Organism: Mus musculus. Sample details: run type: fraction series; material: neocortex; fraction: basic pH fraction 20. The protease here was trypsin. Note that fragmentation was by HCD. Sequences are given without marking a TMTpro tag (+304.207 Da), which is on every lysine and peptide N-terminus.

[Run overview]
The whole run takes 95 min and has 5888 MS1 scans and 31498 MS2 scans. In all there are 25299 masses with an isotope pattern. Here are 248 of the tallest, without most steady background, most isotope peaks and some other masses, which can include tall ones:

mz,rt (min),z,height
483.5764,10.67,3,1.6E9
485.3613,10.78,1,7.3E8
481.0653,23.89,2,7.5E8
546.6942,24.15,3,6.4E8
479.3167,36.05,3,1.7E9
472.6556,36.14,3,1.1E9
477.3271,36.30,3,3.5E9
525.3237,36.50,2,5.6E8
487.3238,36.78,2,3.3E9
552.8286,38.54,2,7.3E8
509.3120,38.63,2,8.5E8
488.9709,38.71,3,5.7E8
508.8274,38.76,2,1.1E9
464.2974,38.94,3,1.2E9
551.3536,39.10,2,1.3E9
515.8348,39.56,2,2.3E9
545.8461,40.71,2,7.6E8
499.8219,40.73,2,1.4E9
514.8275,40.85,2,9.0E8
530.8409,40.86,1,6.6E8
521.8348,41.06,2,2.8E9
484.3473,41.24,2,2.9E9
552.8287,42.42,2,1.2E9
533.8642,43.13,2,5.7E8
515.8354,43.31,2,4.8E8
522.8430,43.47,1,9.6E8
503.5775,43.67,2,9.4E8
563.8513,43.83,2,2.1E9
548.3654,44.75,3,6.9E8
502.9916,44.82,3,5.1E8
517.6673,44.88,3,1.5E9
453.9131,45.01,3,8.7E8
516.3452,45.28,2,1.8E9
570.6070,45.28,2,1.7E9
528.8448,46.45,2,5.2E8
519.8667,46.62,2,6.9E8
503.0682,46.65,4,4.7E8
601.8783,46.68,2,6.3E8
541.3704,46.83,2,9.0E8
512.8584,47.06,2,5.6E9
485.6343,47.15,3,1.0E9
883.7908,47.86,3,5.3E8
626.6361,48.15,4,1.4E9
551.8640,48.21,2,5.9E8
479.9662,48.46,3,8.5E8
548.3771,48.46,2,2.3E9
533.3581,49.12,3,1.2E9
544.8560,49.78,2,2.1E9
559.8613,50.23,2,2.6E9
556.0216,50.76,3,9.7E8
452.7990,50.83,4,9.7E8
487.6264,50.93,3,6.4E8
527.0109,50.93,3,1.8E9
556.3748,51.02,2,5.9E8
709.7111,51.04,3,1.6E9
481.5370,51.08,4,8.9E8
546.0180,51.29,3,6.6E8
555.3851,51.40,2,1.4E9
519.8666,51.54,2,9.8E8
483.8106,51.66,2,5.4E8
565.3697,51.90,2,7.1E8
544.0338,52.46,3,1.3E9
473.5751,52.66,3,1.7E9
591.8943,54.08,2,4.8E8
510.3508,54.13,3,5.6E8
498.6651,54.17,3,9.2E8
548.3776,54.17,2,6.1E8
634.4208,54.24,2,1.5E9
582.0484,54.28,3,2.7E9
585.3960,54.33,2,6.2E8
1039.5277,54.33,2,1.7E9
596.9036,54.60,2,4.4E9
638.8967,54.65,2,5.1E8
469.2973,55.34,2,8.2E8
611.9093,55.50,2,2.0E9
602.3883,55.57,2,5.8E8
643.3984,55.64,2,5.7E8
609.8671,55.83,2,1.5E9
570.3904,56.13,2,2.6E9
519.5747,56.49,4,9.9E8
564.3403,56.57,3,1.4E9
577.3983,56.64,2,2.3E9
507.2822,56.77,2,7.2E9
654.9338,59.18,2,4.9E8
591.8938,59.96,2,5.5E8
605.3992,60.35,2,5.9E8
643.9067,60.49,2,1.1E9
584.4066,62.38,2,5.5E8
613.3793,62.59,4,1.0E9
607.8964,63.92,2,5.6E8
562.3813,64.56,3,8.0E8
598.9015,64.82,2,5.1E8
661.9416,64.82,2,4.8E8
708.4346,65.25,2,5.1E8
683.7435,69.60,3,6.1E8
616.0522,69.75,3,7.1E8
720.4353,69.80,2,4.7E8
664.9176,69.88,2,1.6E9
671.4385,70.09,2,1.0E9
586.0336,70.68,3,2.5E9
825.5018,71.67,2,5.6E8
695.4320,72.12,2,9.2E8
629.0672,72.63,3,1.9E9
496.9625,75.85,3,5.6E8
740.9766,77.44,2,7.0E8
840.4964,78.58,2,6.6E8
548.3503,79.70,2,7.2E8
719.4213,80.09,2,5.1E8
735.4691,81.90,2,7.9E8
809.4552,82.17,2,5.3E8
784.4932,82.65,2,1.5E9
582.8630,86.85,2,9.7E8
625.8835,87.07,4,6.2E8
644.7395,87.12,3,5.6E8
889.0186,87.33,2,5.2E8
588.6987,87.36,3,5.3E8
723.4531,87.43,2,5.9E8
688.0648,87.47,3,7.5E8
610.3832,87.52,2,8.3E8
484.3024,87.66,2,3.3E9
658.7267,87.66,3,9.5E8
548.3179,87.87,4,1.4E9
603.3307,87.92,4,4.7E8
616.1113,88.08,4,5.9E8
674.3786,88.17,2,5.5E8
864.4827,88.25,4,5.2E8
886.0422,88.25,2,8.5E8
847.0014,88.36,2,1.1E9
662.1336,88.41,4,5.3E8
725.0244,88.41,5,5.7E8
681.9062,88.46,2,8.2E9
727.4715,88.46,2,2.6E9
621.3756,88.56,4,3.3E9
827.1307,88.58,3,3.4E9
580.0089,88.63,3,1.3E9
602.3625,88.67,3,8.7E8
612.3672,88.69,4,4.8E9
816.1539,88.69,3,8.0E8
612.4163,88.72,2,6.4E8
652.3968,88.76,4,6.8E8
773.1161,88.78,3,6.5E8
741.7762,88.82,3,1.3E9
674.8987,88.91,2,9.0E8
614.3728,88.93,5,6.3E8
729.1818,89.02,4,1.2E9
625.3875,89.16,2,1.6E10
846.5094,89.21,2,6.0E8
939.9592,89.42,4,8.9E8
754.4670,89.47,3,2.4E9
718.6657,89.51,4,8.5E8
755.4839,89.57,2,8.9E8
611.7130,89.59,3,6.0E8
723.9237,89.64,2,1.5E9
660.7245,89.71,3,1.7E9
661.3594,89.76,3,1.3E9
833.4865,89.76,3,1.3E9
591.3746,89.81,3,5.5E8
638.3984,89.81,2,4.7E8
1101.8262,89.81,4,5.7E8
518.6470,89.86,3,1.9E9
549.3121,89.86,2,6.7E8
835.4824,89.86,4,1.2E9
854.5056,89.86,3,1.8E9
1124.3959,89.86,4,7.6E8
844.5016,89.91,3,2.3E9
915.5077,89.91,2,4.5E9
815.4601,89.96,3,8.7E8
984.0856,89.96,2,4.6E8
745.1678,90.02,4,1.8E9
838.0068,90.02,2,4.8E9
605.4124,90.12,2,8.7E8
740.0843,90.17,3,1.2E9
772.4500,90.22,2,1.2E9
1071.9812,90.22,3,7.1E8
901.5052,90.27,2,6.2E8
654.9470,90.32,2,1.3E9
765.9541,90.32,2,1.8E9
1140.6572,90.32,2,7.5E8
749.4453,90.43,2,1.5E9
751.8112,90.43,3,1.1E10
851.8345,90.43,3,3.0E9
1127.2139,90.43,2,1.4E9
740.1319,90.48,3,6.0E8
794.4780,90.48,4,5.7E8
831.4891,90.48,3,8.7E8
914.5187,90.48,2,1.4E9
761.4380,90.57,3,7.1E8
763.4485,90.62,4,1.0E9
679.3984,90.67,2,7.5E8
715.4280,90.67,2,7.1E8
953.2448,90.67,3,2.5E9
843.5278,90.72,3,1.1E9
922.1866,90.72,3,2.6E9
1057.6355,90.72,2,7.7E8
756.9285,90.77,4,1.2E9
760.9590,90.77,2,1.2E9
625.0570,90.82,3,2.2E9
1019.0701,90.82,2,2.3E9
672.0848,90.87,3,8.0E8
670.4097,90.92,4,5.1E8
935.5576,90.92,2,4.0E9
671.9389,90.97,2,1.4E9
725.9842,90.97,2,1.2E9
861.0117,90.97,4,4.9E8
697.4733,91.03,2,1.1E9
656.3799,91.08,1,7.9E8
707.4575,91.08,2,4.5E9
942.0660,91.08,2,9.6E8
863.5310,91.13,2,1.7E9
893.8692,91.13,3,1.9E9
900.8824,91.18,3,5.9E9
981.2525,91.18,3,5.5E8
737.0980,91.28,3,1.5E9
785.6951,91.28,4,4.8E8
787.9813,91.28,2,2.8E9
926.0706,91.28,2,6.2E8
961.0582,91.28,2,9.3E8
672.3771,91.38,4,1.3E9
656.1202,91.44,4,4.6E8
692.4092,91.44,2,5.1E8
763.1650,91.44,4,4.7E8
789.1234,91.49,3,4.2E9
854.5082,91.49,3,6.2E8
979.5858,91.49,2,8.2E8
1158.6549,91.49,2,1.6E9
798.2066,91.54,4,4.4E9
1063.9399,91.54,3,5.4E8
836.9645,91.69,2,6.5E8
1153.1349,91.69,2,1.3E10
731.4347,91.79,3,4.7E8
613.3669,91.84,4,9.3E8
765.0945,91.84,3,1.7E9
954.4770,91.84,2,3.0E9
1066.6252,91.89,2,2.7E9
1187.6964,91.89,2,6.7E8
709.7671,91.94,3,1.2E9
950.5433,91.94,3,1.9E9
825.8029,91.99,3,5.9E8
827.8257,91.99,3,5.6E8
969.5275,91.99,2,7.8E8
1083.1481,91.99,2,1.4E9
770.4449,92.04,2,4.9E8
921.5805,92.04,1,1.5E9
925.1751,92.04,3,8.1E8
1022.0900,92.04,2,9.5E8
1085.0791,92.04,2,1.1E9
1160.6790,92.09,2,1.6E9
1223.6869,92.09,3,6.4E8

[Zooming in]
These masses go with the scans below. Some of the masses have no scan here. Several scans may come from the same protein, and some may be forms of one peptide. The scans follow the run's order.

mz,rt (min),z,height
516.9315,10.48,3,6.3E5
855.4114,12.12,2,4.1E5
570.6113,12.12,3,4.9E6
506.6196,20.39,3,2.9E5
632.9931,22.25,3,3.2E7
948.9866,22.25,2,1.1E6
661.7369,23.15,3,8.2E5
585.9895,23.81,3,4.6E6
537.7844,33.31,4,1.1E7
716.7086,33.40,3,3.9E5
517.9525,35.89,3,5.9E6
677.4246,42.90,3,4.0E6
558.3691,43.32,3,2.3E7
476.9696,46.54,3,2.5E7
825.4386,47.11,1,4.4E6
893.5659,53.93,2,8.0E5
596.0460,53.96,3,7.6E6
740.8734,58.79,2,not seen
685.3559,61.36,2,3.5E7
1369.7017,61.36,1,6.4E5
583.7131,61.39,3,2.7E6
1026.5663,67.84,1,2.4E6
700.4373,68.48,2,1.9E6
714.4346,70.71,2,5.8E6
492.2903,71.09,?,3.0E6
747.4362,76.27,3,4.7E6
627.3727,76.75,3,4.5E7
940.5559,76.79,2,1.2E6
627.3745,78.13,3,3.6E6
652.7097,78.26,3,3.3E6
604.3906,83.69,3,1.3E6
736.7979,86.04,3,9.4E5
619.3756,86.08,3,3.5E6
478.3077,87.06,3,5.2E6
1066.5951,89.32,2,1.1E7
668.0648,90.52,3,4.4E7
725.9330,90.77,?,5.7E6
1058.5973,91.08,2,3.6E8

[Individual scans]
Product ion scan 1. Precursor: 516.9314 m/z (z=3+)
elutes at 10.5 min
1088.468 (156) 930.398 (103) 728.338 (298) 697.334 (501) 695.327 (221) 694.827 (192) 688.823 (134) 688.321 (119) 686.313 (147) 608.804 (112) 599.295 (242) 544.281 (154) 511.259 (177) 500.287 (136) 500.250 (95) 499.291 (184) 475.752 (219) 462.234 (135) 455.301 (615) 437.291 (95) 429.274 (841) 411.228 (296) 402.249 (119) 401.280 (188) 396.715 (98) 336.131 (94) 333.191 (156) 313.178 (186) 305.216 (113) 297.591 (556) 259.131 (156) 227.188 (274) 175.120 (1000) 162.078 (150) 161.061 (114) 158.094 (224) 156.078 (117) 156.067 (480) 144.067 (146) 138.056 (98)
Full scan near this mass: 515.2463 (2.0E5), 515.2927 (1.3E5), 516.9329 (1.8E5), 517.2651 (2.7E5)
Hits:
- RGTSDEHEASR (confident, 99%)
Source protein: Katanin p60 ATPase-containing subunit A-like 1 (Katnal1, Q8K0T4)
Peak labels: {"y1": 175.120, "y3": 333.191, "y4": 462.234, "y5": 599.295, "y6": 728.338, "y8": 930.398, "y10": 1088.468, "b5^2": 411.228, "b6^2": 475.752, "b7^2": 544.281, "b8^2": 608.804, "y1-17": 158.094, "p-17^3": 511.259, "tag ion": 305.216}

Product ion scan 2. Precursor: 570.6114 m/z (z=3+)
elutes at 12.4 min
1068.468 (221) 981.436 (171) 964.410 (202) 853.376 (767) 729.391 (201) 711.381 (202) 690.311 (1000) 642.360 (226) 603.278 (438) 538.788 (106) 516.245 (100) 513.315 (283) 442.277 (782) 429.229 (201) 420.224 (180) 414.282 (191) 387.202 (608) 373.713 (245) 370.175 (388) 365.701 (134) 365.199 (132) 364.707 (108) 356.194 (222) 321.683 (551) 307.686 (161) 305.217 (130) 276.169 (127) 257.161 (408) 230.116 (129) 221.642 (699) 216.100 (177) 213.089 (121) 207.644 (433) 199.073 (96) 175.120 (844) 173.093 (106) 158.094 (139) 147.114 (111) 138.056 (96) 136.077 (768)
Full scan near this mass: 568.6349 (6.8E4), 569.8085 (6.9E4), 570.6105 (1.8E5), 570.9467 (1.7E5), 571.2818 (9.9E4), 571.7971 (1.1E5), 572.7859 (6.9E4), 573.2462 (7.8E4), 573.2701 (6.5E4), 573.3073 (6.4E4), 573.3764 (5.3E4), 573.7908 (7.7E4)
Hits:
- HAESQYSSEPDR (confident, 99%)
Source protein: a variant or close relative of Regulating synaptic membrane exocytosis protein 1 (Rims1, Q99NE5)
Peak labels: {"y1": 175.120, "y3": 387.202, "y4": 516.245, "y5": 603.278, "y6": 690.311, "y7": 853.376, "y8": 981.436, "y9": 1068.468, "b1": 442.277, "b1^2": 221.642, "b2": 513.315, "b2^2": 257.161, "b3": 642.360, "b3^2": 321.683, "b4": 729.391, "b4^2": 365.199, "b5^2": 429.229, "y1-17": 158.094, "y3-17": 370.175, "y8-17": 964.410, "b4-18": 711.381, "b4-18^2": 356.194, "b5-18^2": 420.224, "a1": 414.282, "int(PD)": 213.089, "int(SQ)": 216.100, "imm(Y)": 136.077, "tag ion": 305.217}

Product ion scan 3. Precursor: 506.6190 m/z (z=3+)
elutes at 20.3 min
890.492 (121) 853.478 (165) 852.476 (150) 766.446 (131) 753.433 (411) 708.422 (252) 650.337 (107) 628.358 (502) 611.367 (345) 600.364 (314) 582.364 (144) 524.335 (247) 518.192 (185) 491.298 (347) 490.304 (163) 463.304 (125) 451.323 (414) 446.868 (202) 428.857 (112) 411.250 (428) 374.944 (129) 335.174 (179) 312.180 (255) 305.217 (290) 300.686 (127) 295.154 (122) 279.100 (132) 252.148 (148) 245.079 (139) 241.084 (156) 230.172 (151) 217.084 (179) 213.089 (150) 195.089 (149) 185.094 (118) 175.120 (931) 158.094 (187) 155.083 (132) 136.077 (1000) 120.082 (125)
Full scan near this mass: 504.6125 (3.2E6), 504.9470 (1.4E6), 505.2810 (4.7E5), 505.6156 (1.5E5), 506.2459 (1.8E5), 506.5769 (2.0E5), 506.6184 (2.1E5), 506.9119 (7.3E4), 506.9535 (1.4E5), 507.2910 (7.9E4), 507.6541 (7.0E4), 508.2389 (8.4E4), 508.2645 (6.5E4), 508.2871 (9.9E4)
Hits:
- WHHGNMK (confident, 99%)
Source protein: CBP80/20-dependent translation initiation factor (Ctif, Q6PEE2)
Peak labels: {"y1": 451.323, "y2": 582.364, "y4": 753.433, "y5": 890.492, "b1": 491.298, "b2": 628.358, "a1": 463.304, "a2": 600.364, "tag ion": 305.217}

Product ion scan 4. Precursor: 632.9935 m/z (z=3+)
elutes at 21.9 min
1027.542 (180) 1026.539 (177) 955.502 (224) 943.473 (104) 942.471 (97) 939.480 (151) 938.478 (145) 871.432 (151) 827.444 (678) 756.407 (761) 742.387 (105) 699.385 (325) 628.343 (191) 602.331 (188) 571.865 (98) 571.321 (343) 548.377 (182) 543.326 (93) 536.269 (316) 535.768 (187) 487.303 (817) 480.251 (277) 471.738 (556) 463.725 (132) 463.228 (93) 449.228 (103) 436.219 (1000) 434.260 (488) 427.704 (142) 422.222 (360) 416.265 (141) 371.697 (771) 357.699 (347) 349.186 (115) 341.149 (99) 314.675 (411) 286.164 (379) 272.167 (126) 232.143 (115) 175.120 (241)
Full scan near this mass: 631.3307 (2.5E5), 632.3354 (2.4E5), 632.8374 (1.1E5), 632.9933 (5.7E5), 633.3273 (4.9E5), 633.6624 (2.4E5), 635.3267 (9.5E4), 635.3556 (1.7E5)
Hits:
- EHGNEAQAGPDAALGR (confident, 99%)
Source protein: 3'(2'),5'-bisphosphate nucleotidase 1 (Bpnt1, A0A1B0GRV0)
Peak labels: {"y1": 175.120, "y2": 232.143, "y4": 416.265, "y5": 487.303, "y6": 602.331, "y7": 699.385, "y8": 756.407, "y9": 827.444, "y10": 955.502, "y11": 1026.539, "b1": 434.260, "b2": 571.321, "b2^2": 286.164, "b3": 628.343, "b3^2": 314.675, "b4": 742.387, "b4^2": 371.697, "b5": 871.432, "b5^2": 436.219, "b6": 942.471, "b6^2": 471.738, "b7^2": 535.768, "y10-17": 938.478, "b5-17^2": 427.704, "b6-17^2": 463.228, "a2": 543.326, "int(AGPD)": 341.149, "y10-17 M+1": 939.480, "b6 M+1": 943.473, "y11 M+1": 1027.542}

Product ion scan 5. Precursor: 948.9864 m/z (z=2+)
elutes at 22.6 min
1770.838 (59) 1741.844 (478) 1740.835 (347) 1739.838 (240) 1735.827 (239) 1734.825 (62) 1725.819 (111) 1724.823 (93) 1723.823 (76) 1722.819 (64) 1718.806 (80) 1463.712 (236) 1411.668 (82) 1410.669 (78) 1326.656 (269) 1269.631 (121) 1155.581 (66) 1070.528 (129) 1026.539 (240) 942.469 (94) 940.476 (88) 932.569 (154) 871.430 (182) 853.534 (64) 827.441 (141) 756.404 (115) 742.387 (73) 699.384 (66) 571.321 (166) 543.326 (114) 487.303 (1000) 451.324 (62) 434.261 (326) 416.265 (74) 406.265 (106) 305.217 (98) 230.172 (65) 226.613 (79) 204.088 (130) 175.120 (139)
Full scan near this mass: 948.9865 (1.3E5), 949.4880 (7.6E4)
Same neutral mass as scan 4, in a different charge state. Shared peaks include that scan's b6, y1, y4, y5, y7, y8, y9 and y11.
Hits:
- EHGNEAQAGPDAALGR (confident, 99%)
Source protein: 3'(2'),5'-bisphosphate nucleotidase 1 (Bpnt1, A0A1B0GRV0)
Peak labels: {"y1": 175.120, "y4": 416.265, "y5": 487.303, "y7": 699.384, "y8": 756.404, "y9": 827.441, "y11": 1026.539, "y12": 1155.581, "y13": 1269.631, "y14": 1326.656, "y15": 1463.712, "b1": 434.261, "b2": 571.321, "b4": 742.387, "b5": 871.430, "b6": 942.469, "b7": 1070.528, "b11": 1410.669, "a1": 406.265, "a2": 543.326, "p-17^2": 940.476, "tag ion": 305.217, "b11 M+1": 1411.668}

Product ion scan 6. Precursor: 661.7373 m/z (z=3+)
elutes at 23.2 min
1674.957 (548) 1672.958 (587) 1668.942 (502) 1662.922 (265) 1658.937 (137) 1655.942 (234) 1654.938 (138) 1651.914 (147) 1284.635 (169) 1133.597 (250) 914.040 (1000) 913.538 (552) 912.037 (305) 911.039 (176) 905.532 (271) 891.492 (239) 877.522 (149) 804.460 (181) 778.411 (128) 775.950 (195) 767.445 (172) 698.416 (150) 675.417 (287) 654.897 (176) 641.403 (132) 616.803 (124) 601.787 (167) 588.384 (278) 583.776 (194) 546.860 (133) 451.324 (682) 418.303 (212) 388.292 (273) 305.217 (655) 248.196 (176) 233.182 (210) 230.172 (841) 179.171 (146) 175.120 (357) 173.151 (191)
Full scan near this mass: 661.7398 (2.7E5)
Hits:
- LKNQSESHK (confident, 99%)
Source protein: Early endosome antigen 1 (Eea1, Q8BL66)
Peak labels: {"y1": 451.324, "y2": 588.384, "y3": 675.417, "y4": 804.460, "y5": 891.492, "y7": 1133.597, "b1": 418.303, "b4^2": 546.860, "b6^2": 654.897, "b7^2": 698.416, "tag ion": 305.217}

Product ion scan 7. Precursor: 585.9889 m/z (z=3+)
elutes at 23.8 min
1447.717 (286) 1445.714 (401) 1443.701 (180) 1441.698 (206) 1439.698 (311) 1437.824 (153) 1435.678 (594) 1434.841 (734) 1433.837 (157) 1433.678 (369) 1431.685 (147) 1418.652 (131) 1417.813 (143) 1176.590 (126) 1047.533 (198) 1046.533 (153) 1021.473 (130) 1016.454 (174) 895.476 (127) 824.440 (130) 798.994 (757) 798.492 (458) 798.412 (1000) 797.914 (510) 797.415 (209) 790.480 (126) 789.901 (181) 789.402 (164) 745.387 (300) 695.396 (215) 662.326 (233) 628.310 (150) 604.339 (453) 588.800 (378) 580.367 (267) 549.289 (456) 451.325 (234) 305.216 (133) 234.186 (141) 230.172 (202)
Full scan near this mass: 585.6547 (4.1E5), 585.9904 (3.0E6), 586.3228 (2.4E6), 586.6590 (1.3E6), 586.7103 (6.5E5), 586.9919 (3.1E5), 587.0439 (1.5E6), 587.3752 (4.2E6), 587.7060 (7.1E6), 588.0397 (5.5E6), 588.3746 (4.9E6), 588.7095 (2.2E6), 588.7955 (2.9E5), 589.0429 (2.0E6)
Hits:
- EDGRVAEDEK (confident, 99%)
Source protein: Regulating synaptic membrane exocytosis protein 1 (Rims1, Q99NE5)
Peak labels: {"y1": 451.325, "y2": 580.367, "y3": 695.396, "y4": 824.440, "y5": 895.476, "y8^2": 604.339, "b2": 549.289, "b8": 1176.590, "b8^2": 588.800, "b4-17": 745.387, "tag ion": 305.216}

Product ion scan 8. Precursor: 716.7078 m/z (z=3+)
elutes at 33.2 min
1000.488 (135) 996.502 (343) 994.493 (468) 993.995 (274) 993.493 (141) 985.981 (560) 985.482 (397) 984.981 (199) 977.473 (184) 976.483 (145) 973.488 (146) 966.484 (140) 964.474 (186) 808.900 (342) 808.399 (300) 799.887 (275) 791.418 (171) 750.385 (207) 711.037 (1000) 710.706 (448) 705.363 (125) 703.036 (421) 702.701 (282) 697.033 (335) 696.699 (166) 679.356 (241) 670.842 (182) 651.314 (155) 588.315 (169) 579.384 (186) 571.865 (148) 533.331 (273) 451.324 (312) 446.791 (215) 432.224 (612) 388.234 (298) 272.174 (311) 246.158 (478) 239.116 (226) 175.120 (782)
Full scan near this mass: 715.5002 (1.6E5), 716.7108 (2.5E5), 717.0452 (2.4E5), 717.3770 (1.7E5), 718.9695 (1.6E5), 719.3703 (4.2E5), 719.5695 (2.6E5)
Hits:
- LDEEARQREEAEAAAR (probable, 90%)
Source protein: Neurofilament heavy polypeptide (Nefh, P19246)
Peak labels: {"y1": 175.120, "y2": 246.158, "y4": 388.234, "y6": 588.315, "y12^2": 679.356, "y14^2": 808.399, "b2": 533.331, "b4": 791.418, "y9-17": 985.482, "y12-17^2": 670.842, "y14-17^2": 799.887, "p-18^3": 710.706, "p-17^3": 711.037, "y14^2 M+1": 808.900}

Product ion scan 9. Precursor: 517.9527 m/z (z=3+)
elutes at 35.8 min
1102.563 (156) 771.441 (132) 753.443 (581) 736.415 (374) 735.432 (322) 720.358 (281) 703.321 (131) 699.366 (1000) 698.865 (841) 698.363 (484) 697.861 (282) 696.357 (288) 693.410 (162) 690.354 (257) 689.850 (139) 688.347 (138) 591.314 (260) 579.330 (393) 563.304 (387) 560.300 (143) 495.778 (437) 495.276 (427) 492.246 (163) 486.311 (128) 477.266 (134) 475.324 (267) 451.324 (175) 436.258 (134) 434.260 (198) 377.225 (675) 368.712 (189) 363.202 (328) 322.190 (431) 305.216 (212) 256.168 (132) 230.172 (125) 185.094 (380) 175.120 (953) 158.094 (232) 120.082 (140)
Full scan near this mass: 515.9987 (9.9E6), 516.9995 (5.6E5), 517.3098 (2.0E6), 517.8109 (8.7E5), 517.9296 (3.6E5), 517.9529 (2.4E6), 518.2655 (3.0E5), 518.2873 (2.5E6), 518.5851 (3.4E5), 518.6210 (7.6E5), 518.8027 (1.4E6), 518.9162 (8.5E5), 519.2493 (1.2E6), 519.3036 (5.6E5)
Hits:
- EELREVESTR (confident, 99%)
Source protein: Early endosome antigen 1 (Eea1, Q8BL66)
Peak labels: {"y1": 175.120, "y3": 363.202, "y4": 492.246, "y5": 591.314, "y6": 720.358, "y8^2": 495.276, "b1": 434.260, "b2": 563.304, "y1-17": 158.094, "tag ion": 305.216, "y8^2 M+1": 495.778}

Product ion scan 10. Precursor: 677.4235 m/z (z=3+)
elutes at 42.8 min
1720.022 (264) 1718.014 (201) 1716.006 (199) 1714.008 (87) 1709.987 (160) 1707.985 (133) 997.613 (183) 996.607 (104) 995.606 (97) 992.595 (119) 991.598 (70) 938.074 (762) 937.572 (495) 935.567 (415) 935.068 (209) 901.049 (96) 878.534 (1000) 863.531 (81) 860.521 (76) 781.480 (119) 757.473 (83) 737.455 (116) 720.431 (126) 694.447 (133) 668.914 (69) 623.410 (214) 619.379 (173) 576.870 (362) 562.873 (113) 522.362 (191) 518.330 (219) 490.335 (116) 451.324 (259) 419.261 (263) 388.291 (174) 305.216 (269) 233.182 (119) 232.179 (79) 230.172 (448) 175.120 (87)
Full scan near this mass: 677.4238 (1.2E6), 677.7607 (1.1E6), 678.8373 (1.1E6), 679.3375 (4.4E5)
Hits:
- NVTTKPSATAK (confident, 99%)
Source protein: E3 ubiquitin-protein ligase RBBP6 (Rbbp6, P97868)
Peak labels: {"y1": 451.324, "y2": 522.362, "y3": 623.410, "y4": 694.447, "y5": 781.480, "y6": 878.534, "b1": 419.261, "b2": 518.330, "b3": 619.379, "b4": 720.431, "b5^2": 576.870, "b7^2": 668.914, "y6-18": 860.521, "a2": 490.335, "tag ion": 305.216}

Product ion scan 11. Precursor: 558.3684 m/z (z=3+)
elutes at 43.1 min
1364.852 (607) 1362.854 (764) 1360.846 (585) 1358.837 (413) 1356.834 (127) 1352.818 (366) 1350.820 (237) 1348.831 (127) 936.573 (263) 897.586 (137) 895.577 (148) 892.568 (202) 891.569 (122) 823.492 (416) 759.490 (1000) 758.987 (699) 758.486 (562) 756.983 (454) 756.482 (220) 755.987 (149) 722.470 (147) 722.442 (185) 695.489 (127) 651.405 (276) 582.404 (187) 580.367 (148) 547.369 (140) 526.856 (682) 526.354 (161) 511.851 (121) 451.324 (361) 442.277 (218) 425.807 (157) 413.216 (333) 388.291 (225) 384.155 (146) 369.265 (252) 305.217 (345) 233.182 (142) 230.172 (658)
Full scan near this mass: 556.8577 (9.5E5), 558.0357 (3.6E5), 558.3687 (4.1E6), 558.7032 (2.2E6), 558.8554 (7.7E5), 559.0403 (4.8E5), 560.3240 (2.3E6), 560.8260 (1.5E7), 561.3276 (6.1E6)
Hits:
- KITAAEK (confident, 99%)
Source protein: E3 ubiquitin-protein ligase UBR3 (Ubr3, Q5U430)
Peak labels: {"y1": 451.324, "y2": 580.367, "y3": 651.405, "y4": 722.442, "y5": 823.492, "y6": 936.573, "b1^2": 369.265, "b2^2": 425.807, "b4^2": 511.851, "b5^2": 547.369, "tag ion": 305.217}

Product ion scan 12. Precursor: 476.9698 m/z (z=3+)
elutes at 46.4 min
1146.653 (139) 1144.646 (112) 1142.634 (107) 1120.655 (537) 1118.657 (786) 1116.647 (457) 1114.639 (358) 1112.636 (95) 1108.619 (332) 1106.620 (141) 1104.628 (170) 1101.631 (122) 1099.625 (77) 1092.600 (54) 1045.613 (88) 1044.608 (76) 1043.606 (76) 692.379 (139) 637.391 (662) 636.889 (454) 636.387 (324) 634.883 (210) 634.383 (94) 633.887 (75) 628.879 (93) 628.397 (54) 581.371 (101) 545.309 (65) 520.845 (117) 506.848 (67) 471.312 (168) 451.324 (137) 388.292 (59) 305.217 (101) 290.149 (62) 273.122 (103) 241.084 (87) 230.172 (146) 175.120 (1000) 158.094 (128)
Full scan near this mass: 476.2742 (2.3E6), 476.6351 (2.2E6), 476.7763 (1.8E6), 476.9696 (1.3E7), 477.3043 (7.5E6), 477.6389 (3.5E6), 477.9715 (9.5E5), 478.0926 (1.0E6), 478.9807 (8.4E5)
Hits:
- KFGVVDR (confident, 99%)
Source protein: Protein furry homolog (Fry, E9Q8I9)
Peak labels: {"y1": 175.120, "y2": 290.149, "y5": 545.309, "y6": 692.379, "b3^2": 471.312, "b4^2": 520.845, "y1-17": 158.094, "y2-17": 273.122, "tag ion": 305.217}

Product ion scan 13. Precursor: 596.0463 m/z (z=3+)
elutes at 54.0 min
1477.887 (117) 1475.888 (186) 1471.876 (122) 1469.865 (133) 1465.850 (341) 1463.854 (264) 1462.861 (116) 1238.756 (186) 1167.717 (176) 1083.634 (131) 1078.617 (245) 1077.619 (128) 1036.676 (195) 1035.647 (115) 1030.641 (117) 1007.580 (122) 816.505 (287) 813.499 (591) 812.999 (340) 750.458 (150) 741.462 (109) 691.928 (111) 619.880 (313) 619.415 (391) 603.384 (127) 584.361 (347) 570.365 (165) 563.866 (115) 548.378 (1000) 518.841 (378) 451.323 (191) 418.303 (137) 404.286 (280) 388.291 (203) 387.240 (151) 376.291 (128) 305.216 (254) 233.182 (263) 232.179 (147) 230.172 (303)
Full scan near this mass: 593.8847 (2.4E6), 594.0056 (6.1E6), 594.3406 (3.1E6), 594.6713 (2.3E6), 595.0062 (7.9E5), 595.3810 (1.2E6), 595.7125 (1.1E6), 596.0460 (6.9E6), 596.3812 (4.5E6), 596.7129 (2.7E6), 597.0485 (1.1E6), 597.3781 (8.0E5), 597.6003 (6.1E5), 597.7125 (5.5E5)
Hits:
- VKEAMAPK (confident, 99%)
Source protein: Beta-casein (CSN2, P02666, Bos taurus), a common contaminant
Peak labels: {"y1": 451.323, "y2": 548.378, "y3": 619.415, "y4": 750.458, "y7^2": 691.928, "b1": 404.286, "b4": 1036.676, "b4^2": 518.841, "b5": 1167.717, "b5^2": 584.361, "b6": 1238.756, "b6^2": 619.880, "a1": 376.291, "tag ion": 305.216}

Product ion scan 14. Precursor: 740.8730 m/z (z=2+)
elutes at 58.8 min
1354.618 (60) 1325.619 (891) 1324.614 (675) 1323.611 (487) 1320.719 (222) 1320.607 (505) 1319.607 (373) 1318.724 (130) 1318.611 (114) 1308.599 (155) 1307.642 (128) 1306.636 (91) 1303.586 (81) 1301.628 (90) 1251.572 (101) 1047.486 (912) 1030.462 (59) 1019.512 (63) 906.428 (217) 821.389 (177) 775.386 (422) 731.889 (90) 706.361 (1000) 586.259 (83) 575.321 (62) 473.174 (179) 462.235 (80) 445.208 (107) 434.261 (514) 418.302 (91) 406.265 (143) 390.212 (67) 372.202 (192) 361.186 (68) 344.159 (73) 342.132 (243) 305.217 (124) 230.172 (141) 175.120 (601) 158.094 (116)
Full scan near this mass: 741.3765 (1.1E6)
Hits:
- EPEDMITGER (confident, 99%)
Source protein: Protein furry homolog (Fry, E9Q8I9)
Peak labels: {"y1": 175.120, "y3": 361.186, "y4": 462.235, "y5": 575.321, "y6": 706.361, "y7": 821.389, "y9": 1047.486, "b1": 434.261, "b4": 775.386, "b5": 906.428, "b6": 1019.512, "b9": 1306.636, "y1-17": 158.094, "y3-17": 344.159, "y4-17": 445.208, "y9-17": 1030.462, "a1": 406.265, "int(PED)": 342.132, "int(PEDM)": 473.174, "int(PEDMI)": 586.259, "tag ion": 305.217, "b9 M+1": 1307.642}

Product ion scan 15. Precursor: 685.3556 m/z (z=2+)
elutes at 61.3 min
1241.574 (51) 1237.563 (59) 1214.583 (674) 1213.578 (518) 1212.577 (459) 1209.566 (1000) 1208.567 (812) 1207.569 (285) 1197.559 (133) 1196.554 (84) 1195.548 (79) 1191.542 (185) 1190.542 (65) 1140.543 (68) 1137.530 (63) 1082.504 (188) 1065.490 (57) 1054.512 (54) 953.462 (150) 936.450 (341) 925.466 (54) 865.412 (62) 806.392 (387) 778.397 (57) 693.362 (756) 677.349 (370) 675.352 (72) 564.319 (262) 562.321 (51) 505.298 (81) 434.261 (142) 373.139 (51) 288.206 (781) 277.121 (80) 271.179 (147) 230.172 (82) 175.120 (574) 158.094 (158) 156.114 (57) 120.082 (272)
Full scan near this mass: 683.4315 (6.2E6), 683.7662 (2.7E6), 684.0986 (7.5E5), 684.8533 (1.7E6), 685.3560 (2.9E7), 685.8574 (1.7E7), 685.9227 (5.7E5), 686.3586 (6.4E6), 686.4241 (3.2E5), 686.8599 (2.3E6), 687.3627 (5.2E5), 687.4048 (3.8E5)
Hits:
- EAGDEFELR (confident, 99%)
Source protein: Bcl-2-like protein 1 (Bcl2l1, Q64373)
Peak labels: {"y1": 175.120, "y2": 288.206, "y4": 564.319, "y5": 693.362, "y7": 865.412, "y8": 936.450, "b1": 434.261, "b2": 505.298, "b3": 562.321, "b4": 677.349, "b5": 806.392, "b6": 953.462, "b7": 1082.504, "y1-17": 158.094, "y2-17": 271.179, "y5-18": 675.352, "a5": 778.397, "a6": 925.466, "a7": 1054.512, "int(EF)": 277.121, "int(AGDE)": 373.139, "imm(F)": 120.082}

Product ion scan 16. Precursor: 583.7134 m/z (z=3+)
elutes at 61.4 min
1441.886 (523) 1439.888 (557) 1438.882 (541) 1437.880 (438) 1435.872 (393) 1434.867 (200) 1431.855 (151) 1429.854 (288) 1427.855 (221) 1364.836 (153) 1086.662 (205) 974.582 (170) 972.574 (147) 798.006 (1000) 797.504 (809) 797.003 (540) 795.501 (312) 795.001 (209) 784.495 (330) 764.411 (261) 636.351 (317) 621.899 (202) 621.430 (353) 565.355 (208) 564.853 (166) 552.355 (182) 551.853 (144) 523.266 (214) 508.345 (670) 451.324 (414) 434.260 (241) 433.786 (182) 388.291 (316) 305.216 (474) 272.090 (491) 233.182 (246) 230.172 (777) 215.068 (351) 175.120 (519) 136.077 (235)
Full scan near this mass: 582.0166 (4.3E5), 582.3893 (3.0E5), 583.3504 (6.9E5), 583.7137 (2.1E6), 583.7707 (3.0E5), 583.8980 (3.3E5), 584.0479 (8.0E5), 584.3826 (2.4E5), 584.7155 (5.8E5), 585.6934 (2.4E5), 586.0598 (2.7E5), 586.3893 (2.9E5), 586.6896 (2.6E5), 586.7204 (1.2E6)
Hits:
- EKVYIGK (confident, 99%)
Source protein: Exportin-1 (Xpo1, Q6P5F9)
Peak labels: {"y1": 451.324, "y2": 508.345, "y3": 621.430, "y4": 784.495, "b1": 434.260, "b2^2": 433.786, "b4^2": 564.853, "imm(Y)": 136.077, "tag ion": 305.216, "b4^2 M+1": 565.355}

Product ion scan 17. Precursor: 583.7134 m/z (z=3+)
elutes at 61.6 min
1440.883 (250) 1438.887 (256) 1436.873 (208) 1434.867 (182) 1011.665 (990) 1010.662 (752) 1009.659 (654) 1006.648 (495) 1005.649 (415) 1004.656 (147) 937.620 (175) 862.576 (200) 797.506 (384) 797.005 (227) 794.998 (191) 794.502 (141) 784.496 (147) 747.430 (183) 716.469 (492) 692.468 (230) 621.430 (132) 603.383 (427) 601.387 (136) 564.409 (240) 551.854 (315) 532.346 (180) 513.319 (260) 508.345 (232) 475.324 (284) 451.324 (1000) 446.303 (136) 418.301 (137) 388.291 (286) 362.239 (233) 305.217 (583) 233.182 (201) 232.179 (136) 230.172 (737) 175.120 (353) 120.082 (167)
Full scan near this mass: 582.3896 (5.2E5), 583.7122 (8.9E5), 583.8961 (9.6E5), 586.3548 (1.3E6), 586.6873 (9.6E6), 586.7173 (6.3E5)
Same precursor as scan 16 and at about the same time. The peaks in common include scan 16's y1, y2, y3 and y4.
Hits:
- EKVYIGK (probable, 90%)
Source protein: Exportin-1 (Xpo1, Q6P5F9)
Peak labels: {"y1": 451.324, "y2": 508.345, "y3": 621.430, "y4": 784.496, "a3": 937.620, "tag ion": 305.217}

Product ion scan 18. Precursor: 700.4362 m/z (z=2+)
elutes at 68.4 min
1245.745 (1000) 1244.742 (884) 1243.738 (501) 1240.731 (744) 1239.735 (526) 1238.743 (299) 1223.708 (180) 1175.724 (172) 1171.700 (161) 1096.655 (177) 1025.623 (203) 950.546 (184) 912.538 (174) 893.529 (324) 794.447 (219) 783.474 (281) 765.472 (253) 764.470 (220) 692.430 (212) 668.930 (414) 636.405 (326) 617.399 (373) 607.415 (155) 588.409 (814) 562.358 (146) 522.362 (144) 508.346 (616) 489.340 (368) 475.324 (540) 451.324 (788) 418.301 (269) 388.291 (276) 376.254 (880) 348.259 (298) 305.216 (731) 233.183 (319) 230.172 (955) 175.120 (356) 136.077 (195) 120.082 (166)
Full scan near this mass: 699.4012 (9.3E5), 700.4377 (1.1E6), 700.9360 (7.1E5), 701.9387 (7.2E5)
Hits:
- ALQFQGK (confident, 99%)
Source protein: DNA excision repair protein ERCC-6 (Ercc6, F8VPZ5)
Peak labels: {"y1": 451.324, "y2": 508.346, "y3": 636.405, "y4": 783.474, "b1": 376.254, "b2": 489.340, "b3": 617.399, "b4": 764.470, "a1": 348.259, "imm(F)": 120.082, "tag ion": 305.216}

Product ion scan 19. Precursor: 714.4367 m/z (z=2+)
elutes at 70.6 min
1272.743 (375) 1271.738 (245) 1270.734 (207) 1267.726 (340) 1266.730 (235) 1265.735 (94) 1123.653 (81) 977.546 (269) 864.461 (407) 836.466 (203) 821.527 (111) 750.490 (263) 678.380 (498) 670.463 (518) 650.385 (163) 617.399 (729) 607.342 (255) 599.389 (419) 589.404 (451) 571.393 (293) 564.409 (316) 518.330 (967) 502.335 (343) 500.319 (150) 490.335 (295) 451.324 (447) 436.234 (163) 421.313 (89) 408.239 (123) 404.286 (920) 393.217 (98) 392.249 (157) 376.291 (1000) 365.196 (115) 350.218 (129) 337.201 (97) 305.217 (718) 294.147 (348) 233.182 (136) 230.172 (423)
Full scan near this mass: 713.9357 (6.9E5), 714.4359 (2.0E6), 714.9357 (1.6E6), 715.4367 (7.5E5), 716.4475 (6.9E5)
Hits:
- STNAWLK (confident, 99%)
Source protein: Cd155 (Pvr, Q91WP1)
Peak labels: {"y1": 451.324, "y2": 564.409, "y3": 750.490, "y4": 821.527, "b1": 392.249, "b3": 607.342, "b4": 678.380, "b5": 864.461, "b6": 977.546, "a4": 650.385, "a5": 836.466, "tag ion": 305.217}

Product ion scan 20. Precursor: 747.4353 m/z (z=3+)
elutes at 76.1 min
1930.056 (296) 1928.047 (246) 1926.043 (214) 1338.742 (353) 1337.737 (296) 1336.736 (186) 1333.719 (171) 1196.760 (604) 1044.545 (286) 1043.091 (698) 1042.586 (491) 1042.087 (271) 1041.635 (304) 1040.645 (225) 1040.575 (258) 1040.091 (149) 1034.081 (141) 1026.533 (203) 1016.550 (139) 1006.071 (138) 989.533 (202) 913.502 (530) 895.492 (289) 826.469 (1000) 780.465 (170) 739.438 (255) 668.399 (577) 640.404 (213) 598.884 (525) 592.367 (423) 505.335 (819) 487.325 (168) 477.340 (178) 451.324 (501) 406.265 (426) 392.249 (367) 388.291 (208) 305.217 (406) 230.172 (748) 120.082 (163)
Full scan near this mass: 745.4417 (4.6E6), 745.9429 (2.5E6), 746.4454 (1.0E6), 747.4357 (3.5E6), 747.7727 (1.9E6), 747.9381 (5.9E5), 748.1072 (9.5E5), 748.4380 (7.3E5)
Hits:
- TVSFSSMPSEKK (confident, 99%)
Source protein: Inactive phospholipase C-like protein 1 (Plcl1, Q3USB7)
Peak labels: {"y1": 451.324, "y5": 1196.760, "y5^2": 598.884, "b1": 406.265, "b2": 505.335, "b3": 592.367, "b4": 739.438, "b5": 826.469, "b6": 913.502, "b7": 1044.545, "b11^2": 895.492, "b2-18": 487.325, "b7-18": 1026.533, "a2": 477.340, "a7": 1016.550, "imm(F)": 120.082, "tag ion": 305.217}

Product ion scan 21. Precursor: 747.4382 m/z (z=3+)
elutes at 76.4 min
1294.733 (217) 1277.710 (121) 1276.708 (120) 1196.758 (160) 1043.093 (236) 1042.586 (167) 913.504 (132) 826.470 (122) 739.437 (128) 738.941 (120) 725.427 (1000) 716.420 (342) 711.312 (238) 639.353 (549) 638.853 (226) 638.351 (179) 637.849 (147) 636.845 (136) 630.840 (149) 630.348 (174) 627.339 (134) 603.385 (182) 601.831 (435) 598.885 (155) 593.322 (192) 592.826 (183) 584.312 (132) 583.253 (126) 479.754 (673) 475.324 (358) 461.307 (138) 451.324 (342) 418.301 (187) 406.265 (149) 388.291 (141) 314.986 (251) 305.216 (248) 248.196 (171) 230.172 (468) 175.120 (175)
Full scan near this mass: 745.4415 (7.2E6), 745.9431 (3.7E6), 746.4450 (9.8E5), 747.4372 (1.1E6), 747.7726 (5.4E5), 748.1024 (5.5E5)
Same precursor as scan 20 and at about the same time. The peaks in common include scan 20's b1, b4, b5, b6, y1, y5 and y5^2.
Hits:
- TVSFSSMPSEKK (probable, 90%)
Source protein: Inactive phospholipase C-like protein 1 (Plcl1, Q3USB7)
Peak labels: {"y1": 451.324, "y5": 1196.758, "y5^2": 598.885, "b1": 406.265, "b4": 739.437, "b5": 826.470, "b6": 913.504, "tag ion": 305.216}

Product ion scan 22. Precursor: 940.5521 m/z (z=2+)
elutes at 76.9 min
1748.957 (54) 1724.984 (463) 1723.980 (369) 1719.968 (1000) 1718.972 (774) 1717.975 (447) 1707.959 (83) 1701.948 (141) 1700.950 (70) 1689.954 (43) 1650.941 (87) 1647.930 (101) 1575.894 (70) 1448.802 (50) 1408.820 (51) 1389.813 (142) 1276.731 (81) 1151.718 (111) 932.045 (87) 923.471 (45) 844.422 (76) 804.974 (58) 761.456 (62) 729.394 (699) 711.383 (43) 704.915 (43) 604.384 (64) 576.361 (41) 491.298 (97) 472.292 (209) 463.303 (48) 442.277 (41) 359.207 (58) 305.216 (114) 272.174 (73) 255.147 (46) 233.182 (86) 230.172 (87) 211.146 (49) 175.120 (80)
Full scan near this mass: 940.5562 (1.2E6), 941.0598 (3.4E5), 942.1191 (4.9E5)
Hits:
- WLKDQELSPR (confident, 99%)
Source protein: NADH dehydrogenase [ubiquinone] 1 beta subcomplex subunit 6 (Ndufb6, Q3UIU2)
Peak labels: {"y1": 175.120, "y2": 272.174, "y3": 359.207, "y4": 472.292, "y6": 729.394, "y7": 844.422, "y8": 1276.731, "y9": 1389.813, "b1": 491.298, "b2": 604.384, "b4": 1151.718, "b6": 1408.820, "b6^2": 704.915, "b7^2": 761.456, "b8^2": 804.974, "y2-17": 255.147, "y6-18": 711.383, "a1": 463.303, "p-17^2": 932.045, "tag ion": 305.216}

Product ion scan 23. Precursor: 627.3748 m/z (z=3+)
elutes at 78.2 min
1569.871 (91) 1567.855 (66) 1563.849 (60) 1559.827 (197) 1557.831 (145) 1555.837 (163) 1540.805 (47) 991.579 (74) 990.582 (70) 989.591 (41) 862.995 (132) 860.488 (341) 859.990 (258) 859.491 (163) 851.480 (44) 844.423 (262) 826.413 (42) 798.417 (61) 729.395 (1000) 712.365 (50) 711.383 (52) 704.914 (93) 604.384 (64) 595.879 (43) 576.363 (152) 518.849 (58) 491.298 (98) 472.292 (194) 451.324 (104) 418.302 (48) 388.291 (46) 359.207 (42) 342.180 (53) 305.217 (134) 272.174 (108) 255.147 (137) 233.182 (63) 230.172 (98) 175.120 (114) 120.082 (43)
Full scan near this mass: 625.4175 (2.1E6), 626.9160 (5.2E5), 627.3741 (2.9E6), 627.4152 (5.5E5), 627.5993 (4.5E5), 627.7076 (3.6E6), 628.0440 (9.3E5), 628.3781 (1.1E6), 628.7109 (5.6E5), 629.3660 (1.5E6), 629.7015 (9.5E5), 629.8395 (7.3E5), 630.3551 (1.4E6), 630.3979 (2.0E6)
The same neutral mass as scan 22, in a different charge state. Shared peaks include scan 22's b2, b6^2, y1, y2, y3, y4, y6 and y7.
Hits:
- WLKDQELSPR (confident, 99%)
Source protein: NADH dehydrogenase [ubiquinone] 1 beta subcomplex subunit 6 (Ndufb6, Q3UIU2)
Peak labels: {"y1": 175.120, "y2": 272.174, "y3": 359.207, "y4": 472.292, "y6": 729.395, "y7": 844.423, "b1": 491.298, "b2": 604.384, "b3^2": 518.849, "b4^2": 576.363, "b6^2": 704.914, "y2-17": 255.147, "y3-17": 342.180, "y6-18": 711.383, "y6-17": 712.365, "y7-18": 826.413, "tag ion": 305.217}

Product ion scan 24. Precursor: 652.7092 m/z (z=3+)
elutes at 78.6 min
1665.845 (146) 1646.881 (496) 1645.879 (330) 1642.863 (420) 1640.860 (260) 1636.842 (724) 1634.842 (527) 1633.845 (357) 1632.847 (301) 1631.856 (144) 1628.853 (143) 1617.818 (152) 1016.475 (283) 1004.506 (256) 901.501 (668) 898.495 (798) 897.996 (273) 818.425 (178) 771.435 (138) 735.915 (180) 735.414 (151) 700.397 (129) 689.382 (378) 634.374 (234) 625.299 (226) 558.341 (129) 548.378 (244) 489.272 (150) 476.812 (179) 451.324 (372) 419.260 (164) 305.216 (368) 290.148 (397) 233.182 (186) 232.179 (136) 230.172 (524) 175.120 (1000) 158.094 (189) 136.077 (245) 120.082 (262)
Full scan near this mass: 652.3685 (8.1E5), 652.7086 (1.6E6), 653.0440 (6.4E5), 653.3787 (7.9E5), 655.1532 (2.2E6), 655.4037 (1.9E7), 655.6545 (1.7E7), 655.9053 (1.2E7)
Hits:
- NTKWEMAAQLR (confident, 99%)
Source protein: Neurofilament heavy polypeptide (Nefh, P19246)
Peak labels: {"y1": 175.120, "y5": 558.341, "y6": 689.382, "y7": 818.425, "y8": 1004.506, "b1": 419.260, "b3^2": 476.812, "b5^2": 634.374, "b7^2": 735.414, "y1-17": 158.094, "tag ion": 305.216, "b7^2 M+1": 735.915}

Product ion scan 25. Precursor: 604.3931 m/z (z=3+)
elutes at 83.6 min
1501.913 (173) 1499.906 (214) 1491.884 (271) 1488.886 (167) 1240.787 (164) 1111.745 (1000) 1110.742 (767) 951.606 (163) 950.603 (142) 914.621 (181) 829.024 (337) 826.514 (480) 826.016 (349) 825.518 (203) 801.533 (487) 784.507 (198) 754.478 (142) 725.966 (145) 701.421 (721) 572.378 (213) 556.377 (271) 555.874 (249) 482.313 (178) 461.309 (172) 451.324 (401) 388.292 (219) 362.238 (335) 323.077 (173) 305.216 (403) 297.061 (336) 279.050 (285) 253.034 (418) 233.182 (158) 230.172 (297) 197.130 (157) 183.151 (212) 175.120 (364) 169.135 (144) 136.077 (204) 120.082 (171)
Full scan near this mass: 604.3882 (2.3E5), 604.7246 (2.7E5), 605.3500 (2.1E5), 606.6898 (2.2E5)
Hits:
- GPLEPVLPKPR (confident, 99%)
Source protein: RanBP-type and C3HC4-type zinc finger-containing protein 1 (Rbck1, Q9WUB0)
Peak labels: {"y1": 175.120, "y4": 801.533, "y5": 914.621, "y7": 1110.742, "y7^2": 555.874, "b1": 362.238, "b3": 572.378, "b4": 701.421, "y4-17": 784.507, "tag ion": 305.216, "y7^2 M+1": 556.377, "y7 M+1": 1111.745}

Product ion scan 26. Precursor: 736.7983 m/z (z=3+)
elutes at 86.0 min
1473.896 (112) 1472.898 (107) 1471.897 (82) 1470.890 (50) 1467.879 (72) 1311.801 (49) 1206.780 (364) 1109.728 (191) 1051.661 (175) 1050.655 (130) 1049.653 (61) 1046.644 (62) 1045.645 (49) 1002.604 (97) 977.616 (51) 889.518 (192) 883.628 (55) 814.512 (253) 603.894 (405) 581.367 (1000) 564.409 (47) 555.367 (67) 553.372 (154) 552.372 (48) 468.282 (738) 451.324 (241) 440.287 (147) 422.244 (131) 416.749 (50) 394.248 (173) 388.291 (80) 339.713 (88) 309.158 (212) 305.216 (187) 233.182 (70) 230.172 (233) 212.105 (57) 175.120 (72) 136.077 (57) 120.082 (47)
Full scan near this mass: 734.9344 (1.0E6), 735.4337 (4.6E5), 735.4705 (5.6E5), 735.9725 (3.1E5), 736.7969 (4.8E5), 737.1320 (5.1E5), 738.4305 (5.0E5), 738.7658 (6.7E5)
Hits:
- YIPPNLPPEKK (confident, 99%)
Source protein: Poly(ADP-ribose) glycohydrolase (Parg, O88622)
Peak labels: {"y1": 451.324, "y2": 883.628, "y4": 1109.728, "y4^2": 555.367, "y5": 1206.780, "y5^2": 603.894, "y9^2": 814.512, "b1": 468.282, "b2": 581.367, "b5": 889.518, "b6": 1002.604, "a1": 440.287, "a2": 553.372, "int(PN)": 212.105, "int(PPN)": 309.158, "int(IPPN)": 422.244, "imm(Y)": 136.077, "tag ion": 305.216}

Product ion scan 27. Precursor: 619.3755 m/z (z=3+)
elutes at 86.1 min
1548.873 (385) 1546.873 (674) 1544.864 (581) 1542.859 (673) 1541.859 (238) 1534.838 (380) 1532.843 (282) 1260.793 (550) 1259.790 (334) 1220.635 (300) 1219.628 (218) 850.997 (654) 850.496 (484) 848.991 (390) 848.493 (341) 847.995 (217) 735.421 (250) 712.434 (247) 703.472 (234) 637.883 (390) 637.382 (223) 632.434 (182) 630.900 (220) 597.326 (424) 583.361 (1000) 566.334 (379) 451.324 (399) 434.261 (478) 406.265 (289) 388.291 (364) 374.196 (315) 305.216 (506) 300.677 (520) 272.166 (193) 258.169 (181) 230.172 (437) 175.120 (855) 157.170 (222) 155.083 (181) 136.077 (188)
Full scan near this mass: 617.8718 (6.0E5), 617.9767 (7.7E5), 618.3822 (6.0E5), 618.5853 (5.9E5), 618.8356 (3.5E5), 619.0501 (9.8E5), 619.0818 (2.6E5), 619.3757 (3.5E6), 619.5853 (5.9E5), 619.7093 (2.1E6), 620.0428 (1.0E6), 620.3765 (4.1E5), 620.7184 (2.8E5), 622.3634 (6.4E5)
Hits:
- EYPFKPPTLR (probable, 90%)
Source protein: Ubiquitin/ISG15-conjugating enzyme E2 L6 (Ube2l6, Q9QZU9)
Peak labels: {"y1": 175.120, "y5": 583.361, "y8": 1259.790, "b1": 434.261, "b2": 597.326, "b5^2": 637.382, "y5-17": 566.334, "a1": 406.265, "imm(Y)": 136.077, "tag ion": 305.216}

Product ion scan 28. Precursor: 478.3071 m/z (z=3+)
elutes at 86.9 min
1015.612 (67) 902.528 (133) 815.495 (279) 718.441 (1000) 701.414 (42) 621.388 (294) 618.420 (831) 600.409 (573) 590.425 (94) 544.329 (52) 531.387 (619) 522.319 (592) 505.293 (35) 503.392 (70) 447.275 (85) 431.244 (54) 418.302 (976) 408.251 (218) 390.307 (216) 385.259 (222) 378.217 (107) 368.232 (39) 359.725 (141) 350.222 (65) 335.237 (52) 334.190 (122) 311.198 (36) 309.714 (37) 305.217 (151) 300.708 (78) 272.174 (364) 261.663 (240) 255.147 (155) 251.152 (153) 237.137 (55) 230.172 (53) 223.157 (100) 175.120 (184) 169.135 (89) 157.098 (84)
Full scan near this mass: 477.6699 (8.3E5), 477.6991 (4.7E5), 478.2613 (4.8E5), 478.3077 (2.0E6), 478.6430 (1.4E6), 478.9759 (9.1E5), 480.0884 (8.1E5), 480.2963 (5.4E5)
Hits:
- LISPPVHLPR (confident, 99%)
Source protein: Neuropilin-2 (Nrp2, O35375)
Peak labels: {"y1": 175.120, "y2": 272.174, "y3": 385.259, "y4": 522.319, "y4^2": 261.663, "y5": 621.388, "y5^2": 311.198, "y6": 718.441, "y6^2": 359.725, "y7": 815.495, "y7^2": 408.251, "y8": 902.528, "y9": 1015.612, "b1": 418.302, "b2": 531.387, "b3": 618.420, "y2-17": 255.147, "y3-17": 368.232, "y4-17": 505.293, "y6-17": 701.414, "b3-18": 600.409, "a1": 390.307, "a2": 503.392, "a3": 590.425, "int(HL-28)": 223.157, "int(VH)": 237.137, "int(HL)": 251.152, "int(PVH)": 334.190, "int(VHL)": 350.222, "int(PPVH)": 431.244, "int(PVHL)": 447.275, "int(PPVHL)": 544.329, "tag ion": 305.217}

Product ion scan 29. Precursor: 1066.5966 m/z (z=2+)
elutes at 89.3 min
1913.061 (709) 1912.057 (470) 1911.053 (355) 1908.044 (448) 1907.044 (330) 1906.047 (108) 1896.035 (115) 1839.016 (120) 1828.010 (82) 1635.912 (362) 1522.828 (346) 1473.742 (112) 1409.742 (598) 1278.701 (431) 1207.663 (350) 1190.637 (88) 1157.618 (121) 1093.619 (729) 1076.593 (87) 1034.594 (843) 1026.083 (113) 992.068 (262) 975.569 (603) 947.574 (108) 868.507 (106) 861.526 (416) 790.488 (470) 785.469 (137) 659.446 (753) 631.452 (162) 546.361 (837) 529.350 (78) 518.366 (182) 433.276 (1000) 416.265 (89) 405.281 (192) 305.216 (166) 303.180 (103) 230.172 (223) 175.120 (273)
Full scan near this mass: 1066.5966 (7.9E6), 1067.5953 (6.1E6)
Hits:
- QLIMANPQM[Oxidation]QQLIQR (confident, 99%)
Source protein: Ubiquilin-1 (Ubqln1, Q8R317) (or a close relative)
Peak labels: {"y1": 175.120, "y2": 303.180, "y3": 416.265, "y4": 529.350, "y6": 785.469, "y9": 1157.618, "y12": 1473.742, "b1": 433.276, "b2": 546.361, "b3": 659.446, "b4": 790.488, "b5": 861.526, "b6": 975.569, "y7-64": 868.507, "y9-64": 1093.619, "y10-64": 1207.663, "y11-64": 1278.701, "y12-64": 1409.742, "y13-64": 1522.828, "y14-64": 1635.912, "a1": 405.281, "a2": 518.366, "a3": 631.452, "a6": 947.574, "p-64^2": 1034.594, "tag ion": 305.216}

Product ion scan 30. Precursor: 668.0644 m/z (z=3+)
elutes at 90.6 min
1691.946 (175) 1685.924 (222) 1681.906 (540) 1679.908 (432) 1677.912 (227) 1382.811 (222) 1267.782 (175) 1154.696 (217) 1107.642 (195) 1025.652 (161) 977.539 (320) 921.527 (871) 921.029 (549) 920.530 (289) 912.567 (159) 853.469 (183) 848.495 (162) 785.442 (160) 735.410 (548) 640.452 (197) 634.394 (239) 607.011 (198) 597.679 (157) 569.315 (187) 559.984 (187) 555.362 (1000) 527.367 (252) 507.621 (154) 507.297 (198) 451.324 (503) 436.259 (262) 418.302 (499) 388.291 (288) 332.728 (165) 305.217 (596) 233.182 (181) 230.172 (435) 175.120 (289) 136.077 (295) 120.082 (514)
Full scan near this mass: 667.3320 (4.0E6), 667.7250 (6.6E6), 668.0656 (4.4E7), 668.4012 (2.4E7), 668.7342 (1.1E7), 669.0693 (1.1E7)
Hits:
- MALDIEIAAYRK (confident, 99%)
Source protein: Neurofilament heavy polypeptide (Nefh, P19246) (or a close relative)
Peak labels: {"y1": 451.324, "y5": 912.567, "y6": 1025.652, "y7": 1154.696, "y8": 1267.782, "y8^2": 634.394, "y9": 1382.811, "b1": 436.259, "b2": 507.297, "b4": 735.410, "b5": 848.495, "b6": 977.539, "imm(Y)": 136.077, "tag ion": 305.217}

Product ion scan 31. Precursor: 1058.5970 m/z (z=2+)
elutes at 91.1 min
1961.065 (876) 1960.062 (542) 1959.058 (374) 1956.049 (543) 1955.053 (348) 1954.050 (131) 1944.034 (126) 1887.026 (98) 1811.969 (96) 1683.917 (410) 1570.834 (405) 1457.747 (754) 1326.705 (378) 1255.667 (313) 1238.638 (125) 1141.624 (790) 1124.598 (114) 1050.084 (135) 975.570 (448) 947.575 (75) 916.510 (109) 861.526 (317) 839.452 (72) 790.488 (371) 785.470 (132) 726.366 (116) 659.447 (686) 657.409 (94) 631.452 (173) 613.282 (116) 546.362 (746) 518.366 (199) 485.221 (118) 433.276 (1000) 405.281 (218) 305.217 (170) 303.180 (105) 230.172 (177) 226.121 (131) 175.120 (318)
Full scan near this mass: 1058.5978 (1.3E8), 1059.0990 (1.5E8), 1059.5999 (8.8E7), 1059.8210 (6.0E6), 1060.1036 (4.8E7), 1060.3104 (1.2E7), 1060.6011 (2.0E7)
Compared with scan 29, the neutral mass is about 16.00 Da lighter. Recurring here: that scan's b2, b3, b4, b5, b6, y1, y2 and y6. Shifted by that mass: scan 29's y9 to 1141.624, y12 to 1457.747.
Hits:
- QLIMANPQMQQLIQR (confident, 99%)
Source protein: Ubiquilin-1 (Ubqln1, Q8R317) (or a close relative)
Peak labels: {"y1": 175.120, "y2": 303.180, "y5": 657.409, "y6": 785.470, "y7": 916.510, "y9": 1141.624, "y10": 1255.667, "y11": 1326.705, "y12": 1457.747, "y13": 1570.834, "y14": 1683.917, "b1": 433.276, "b2": 546.362, "b3": 659.447, "b4": 790.488, "b5": 861.526, "b6": 975.570, "y9-17": 1124.598, "y10-17": 1238.638, "a1": 405.281, "a2": 518.366, "a3": 631.452, "a6": 947.575, "p-17^2": 1050.084, "int(PQ)": 226.121, "int(PQMQ)": 485.221, "int(PQMQQ)": 613.282, "int(PQMQQL)": 726.366, "tag ion": 305.217}

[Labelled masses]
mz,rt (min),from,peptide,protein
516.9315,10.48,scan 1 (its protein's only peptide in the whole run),RGTSDEHEASR,Katnal1 (rests on one peptide)
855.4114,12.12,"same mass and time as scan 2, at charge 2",HAESQYSSEPDR,a variant or close relative of Rims1
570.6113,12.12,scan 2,HAESQYSSEPDR,a variant or close relative of Rims1
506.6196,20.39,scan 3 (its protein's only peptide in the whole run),WHHGNMK,Ctif (rests on one peptide)
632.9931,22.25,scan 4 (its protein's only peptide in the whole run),EHGNEAQAGPDAALGR,Bpnt1 (rests on one peptide)
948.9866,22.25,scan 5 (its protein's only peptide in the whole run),EHGNEAQAGPDAALGR,Bpnt1 (rests on one peptide)
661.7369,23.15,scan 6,LKNQSESHK,Eea1
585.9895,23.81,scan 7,EDGRVAEDEK,Rims1
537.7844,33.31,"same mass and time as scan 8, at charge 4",LDEEARQREEAEAAAR,Nefh
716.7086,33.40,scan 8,LDEEARQREEAEAAAR,Nefh
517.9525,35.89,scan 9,EELREVESTR,Eea1
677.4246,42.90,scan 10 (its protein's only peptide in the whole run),NVTTKPSATAK,Rbbp6 (rests on one peptide)
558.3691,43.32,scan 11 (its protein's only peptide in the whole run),KITAAEK,Ubr3 (rests on one peptide)
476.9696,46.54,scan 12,KFGVVDR,Fry
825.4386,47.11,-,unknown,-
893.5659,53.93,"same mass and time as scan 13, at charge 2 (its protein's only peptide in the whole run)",VKEAMAPK,"CSN2 of Bos taurus, a contaminant (rests on one peptide)"
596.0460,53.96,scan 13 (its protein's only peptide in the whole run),VKEAMAPK,"CSN2 of Bos taurus, a contaminant (rests on one peptide)"
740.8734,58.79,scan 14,EPEDMITGER,Fry
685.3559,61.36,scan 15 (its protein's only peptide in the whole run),EAGDEFELR,Bcl2l1 (rests on one peptide)
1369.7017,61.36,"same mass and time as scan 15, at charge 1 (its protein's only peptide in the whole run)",EAGDEFELR,Bcl2l1 (rests on one peptide)
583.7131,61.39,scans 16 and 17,EKVYIGK,Xpo1
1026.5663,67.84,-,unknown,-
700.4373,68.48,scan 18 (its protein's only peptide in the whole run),ALQFQGK,Ercc6 (rests on one peptide)
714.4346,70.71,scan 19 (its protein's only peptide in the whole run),STNAWLK,Pvr (rests on one peptide)
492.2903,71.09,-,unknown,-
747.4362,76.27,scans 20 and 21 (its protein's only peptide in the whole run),TVSFSSMPSEKK,Plcl1 (rests on one peptide)
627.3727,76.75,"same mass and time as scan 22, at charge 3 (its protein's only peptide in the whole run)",WLKDQELSPR,Ndufb6 (rests on one peptide)
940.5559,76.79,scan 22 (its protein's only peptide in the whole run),WLKDQELSPR,Ndufb6 (rests on one peptide)
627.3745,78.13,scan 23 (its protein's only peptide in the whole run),WLKDQELSPR,Ndufb6 (rests on one peptide)
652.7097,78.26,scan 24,NTKWEMAAQLR,Nefh
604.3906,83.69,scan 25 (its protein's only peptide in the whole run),GPLEPVLPKPR,Rbck1 (rests on one peptide)
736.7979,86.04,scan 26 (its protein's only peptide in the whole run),YIPPNLPPEKK,Parg (rests on one peptide)
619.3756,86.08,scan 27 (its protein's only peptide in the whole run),EYPFKPPTLR,Ube2l6 (rests on one peptide)
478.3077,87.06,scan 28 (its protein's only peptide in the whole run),LISPPVHLPR,Nrp2 (rests on one peptide)
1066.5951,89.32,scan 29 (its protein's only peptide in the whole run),QLIMANPQM[Oxidation]QQLIQR,Ubqln1 (or a close relative) (rests on one peptide)
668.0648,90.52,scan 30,MALDIEIAAYRK,Nefh (or a close relative)
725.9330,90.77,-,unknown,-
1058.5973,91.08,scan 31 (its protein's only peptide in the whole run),QLIMANPQMQQLIQR,Ubqln1 (or a close relative) (rests on one peptide)

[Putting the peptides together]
- Scans 2 and 7: 2 peptides of Regulating synaptic membrane exocytosis protein 1 (Rims1, Q99NE5) or of its close relatives.
- Scans 6 and 9: 2 peptides of Early endosome antigen 1 (Eea1, Q8BL66). These scans cover residues 379-388 and 584-592 of its 1411 residues.
- Scans 8, 24 and 30: 3 peptides of Neurofilament heavy polypeptide (Nefh, P19246). These scans cover residues 183-198, 371-381 and 391-402 of its 1090 residues. 1 of the peptides could also come from a close relative.
- Scans 12 and 14: 2 peptides of Protein furry homolog (Fry, E9Q8I9). These scans cover residues 589-598 and 1995-2001 of its 3020 residues.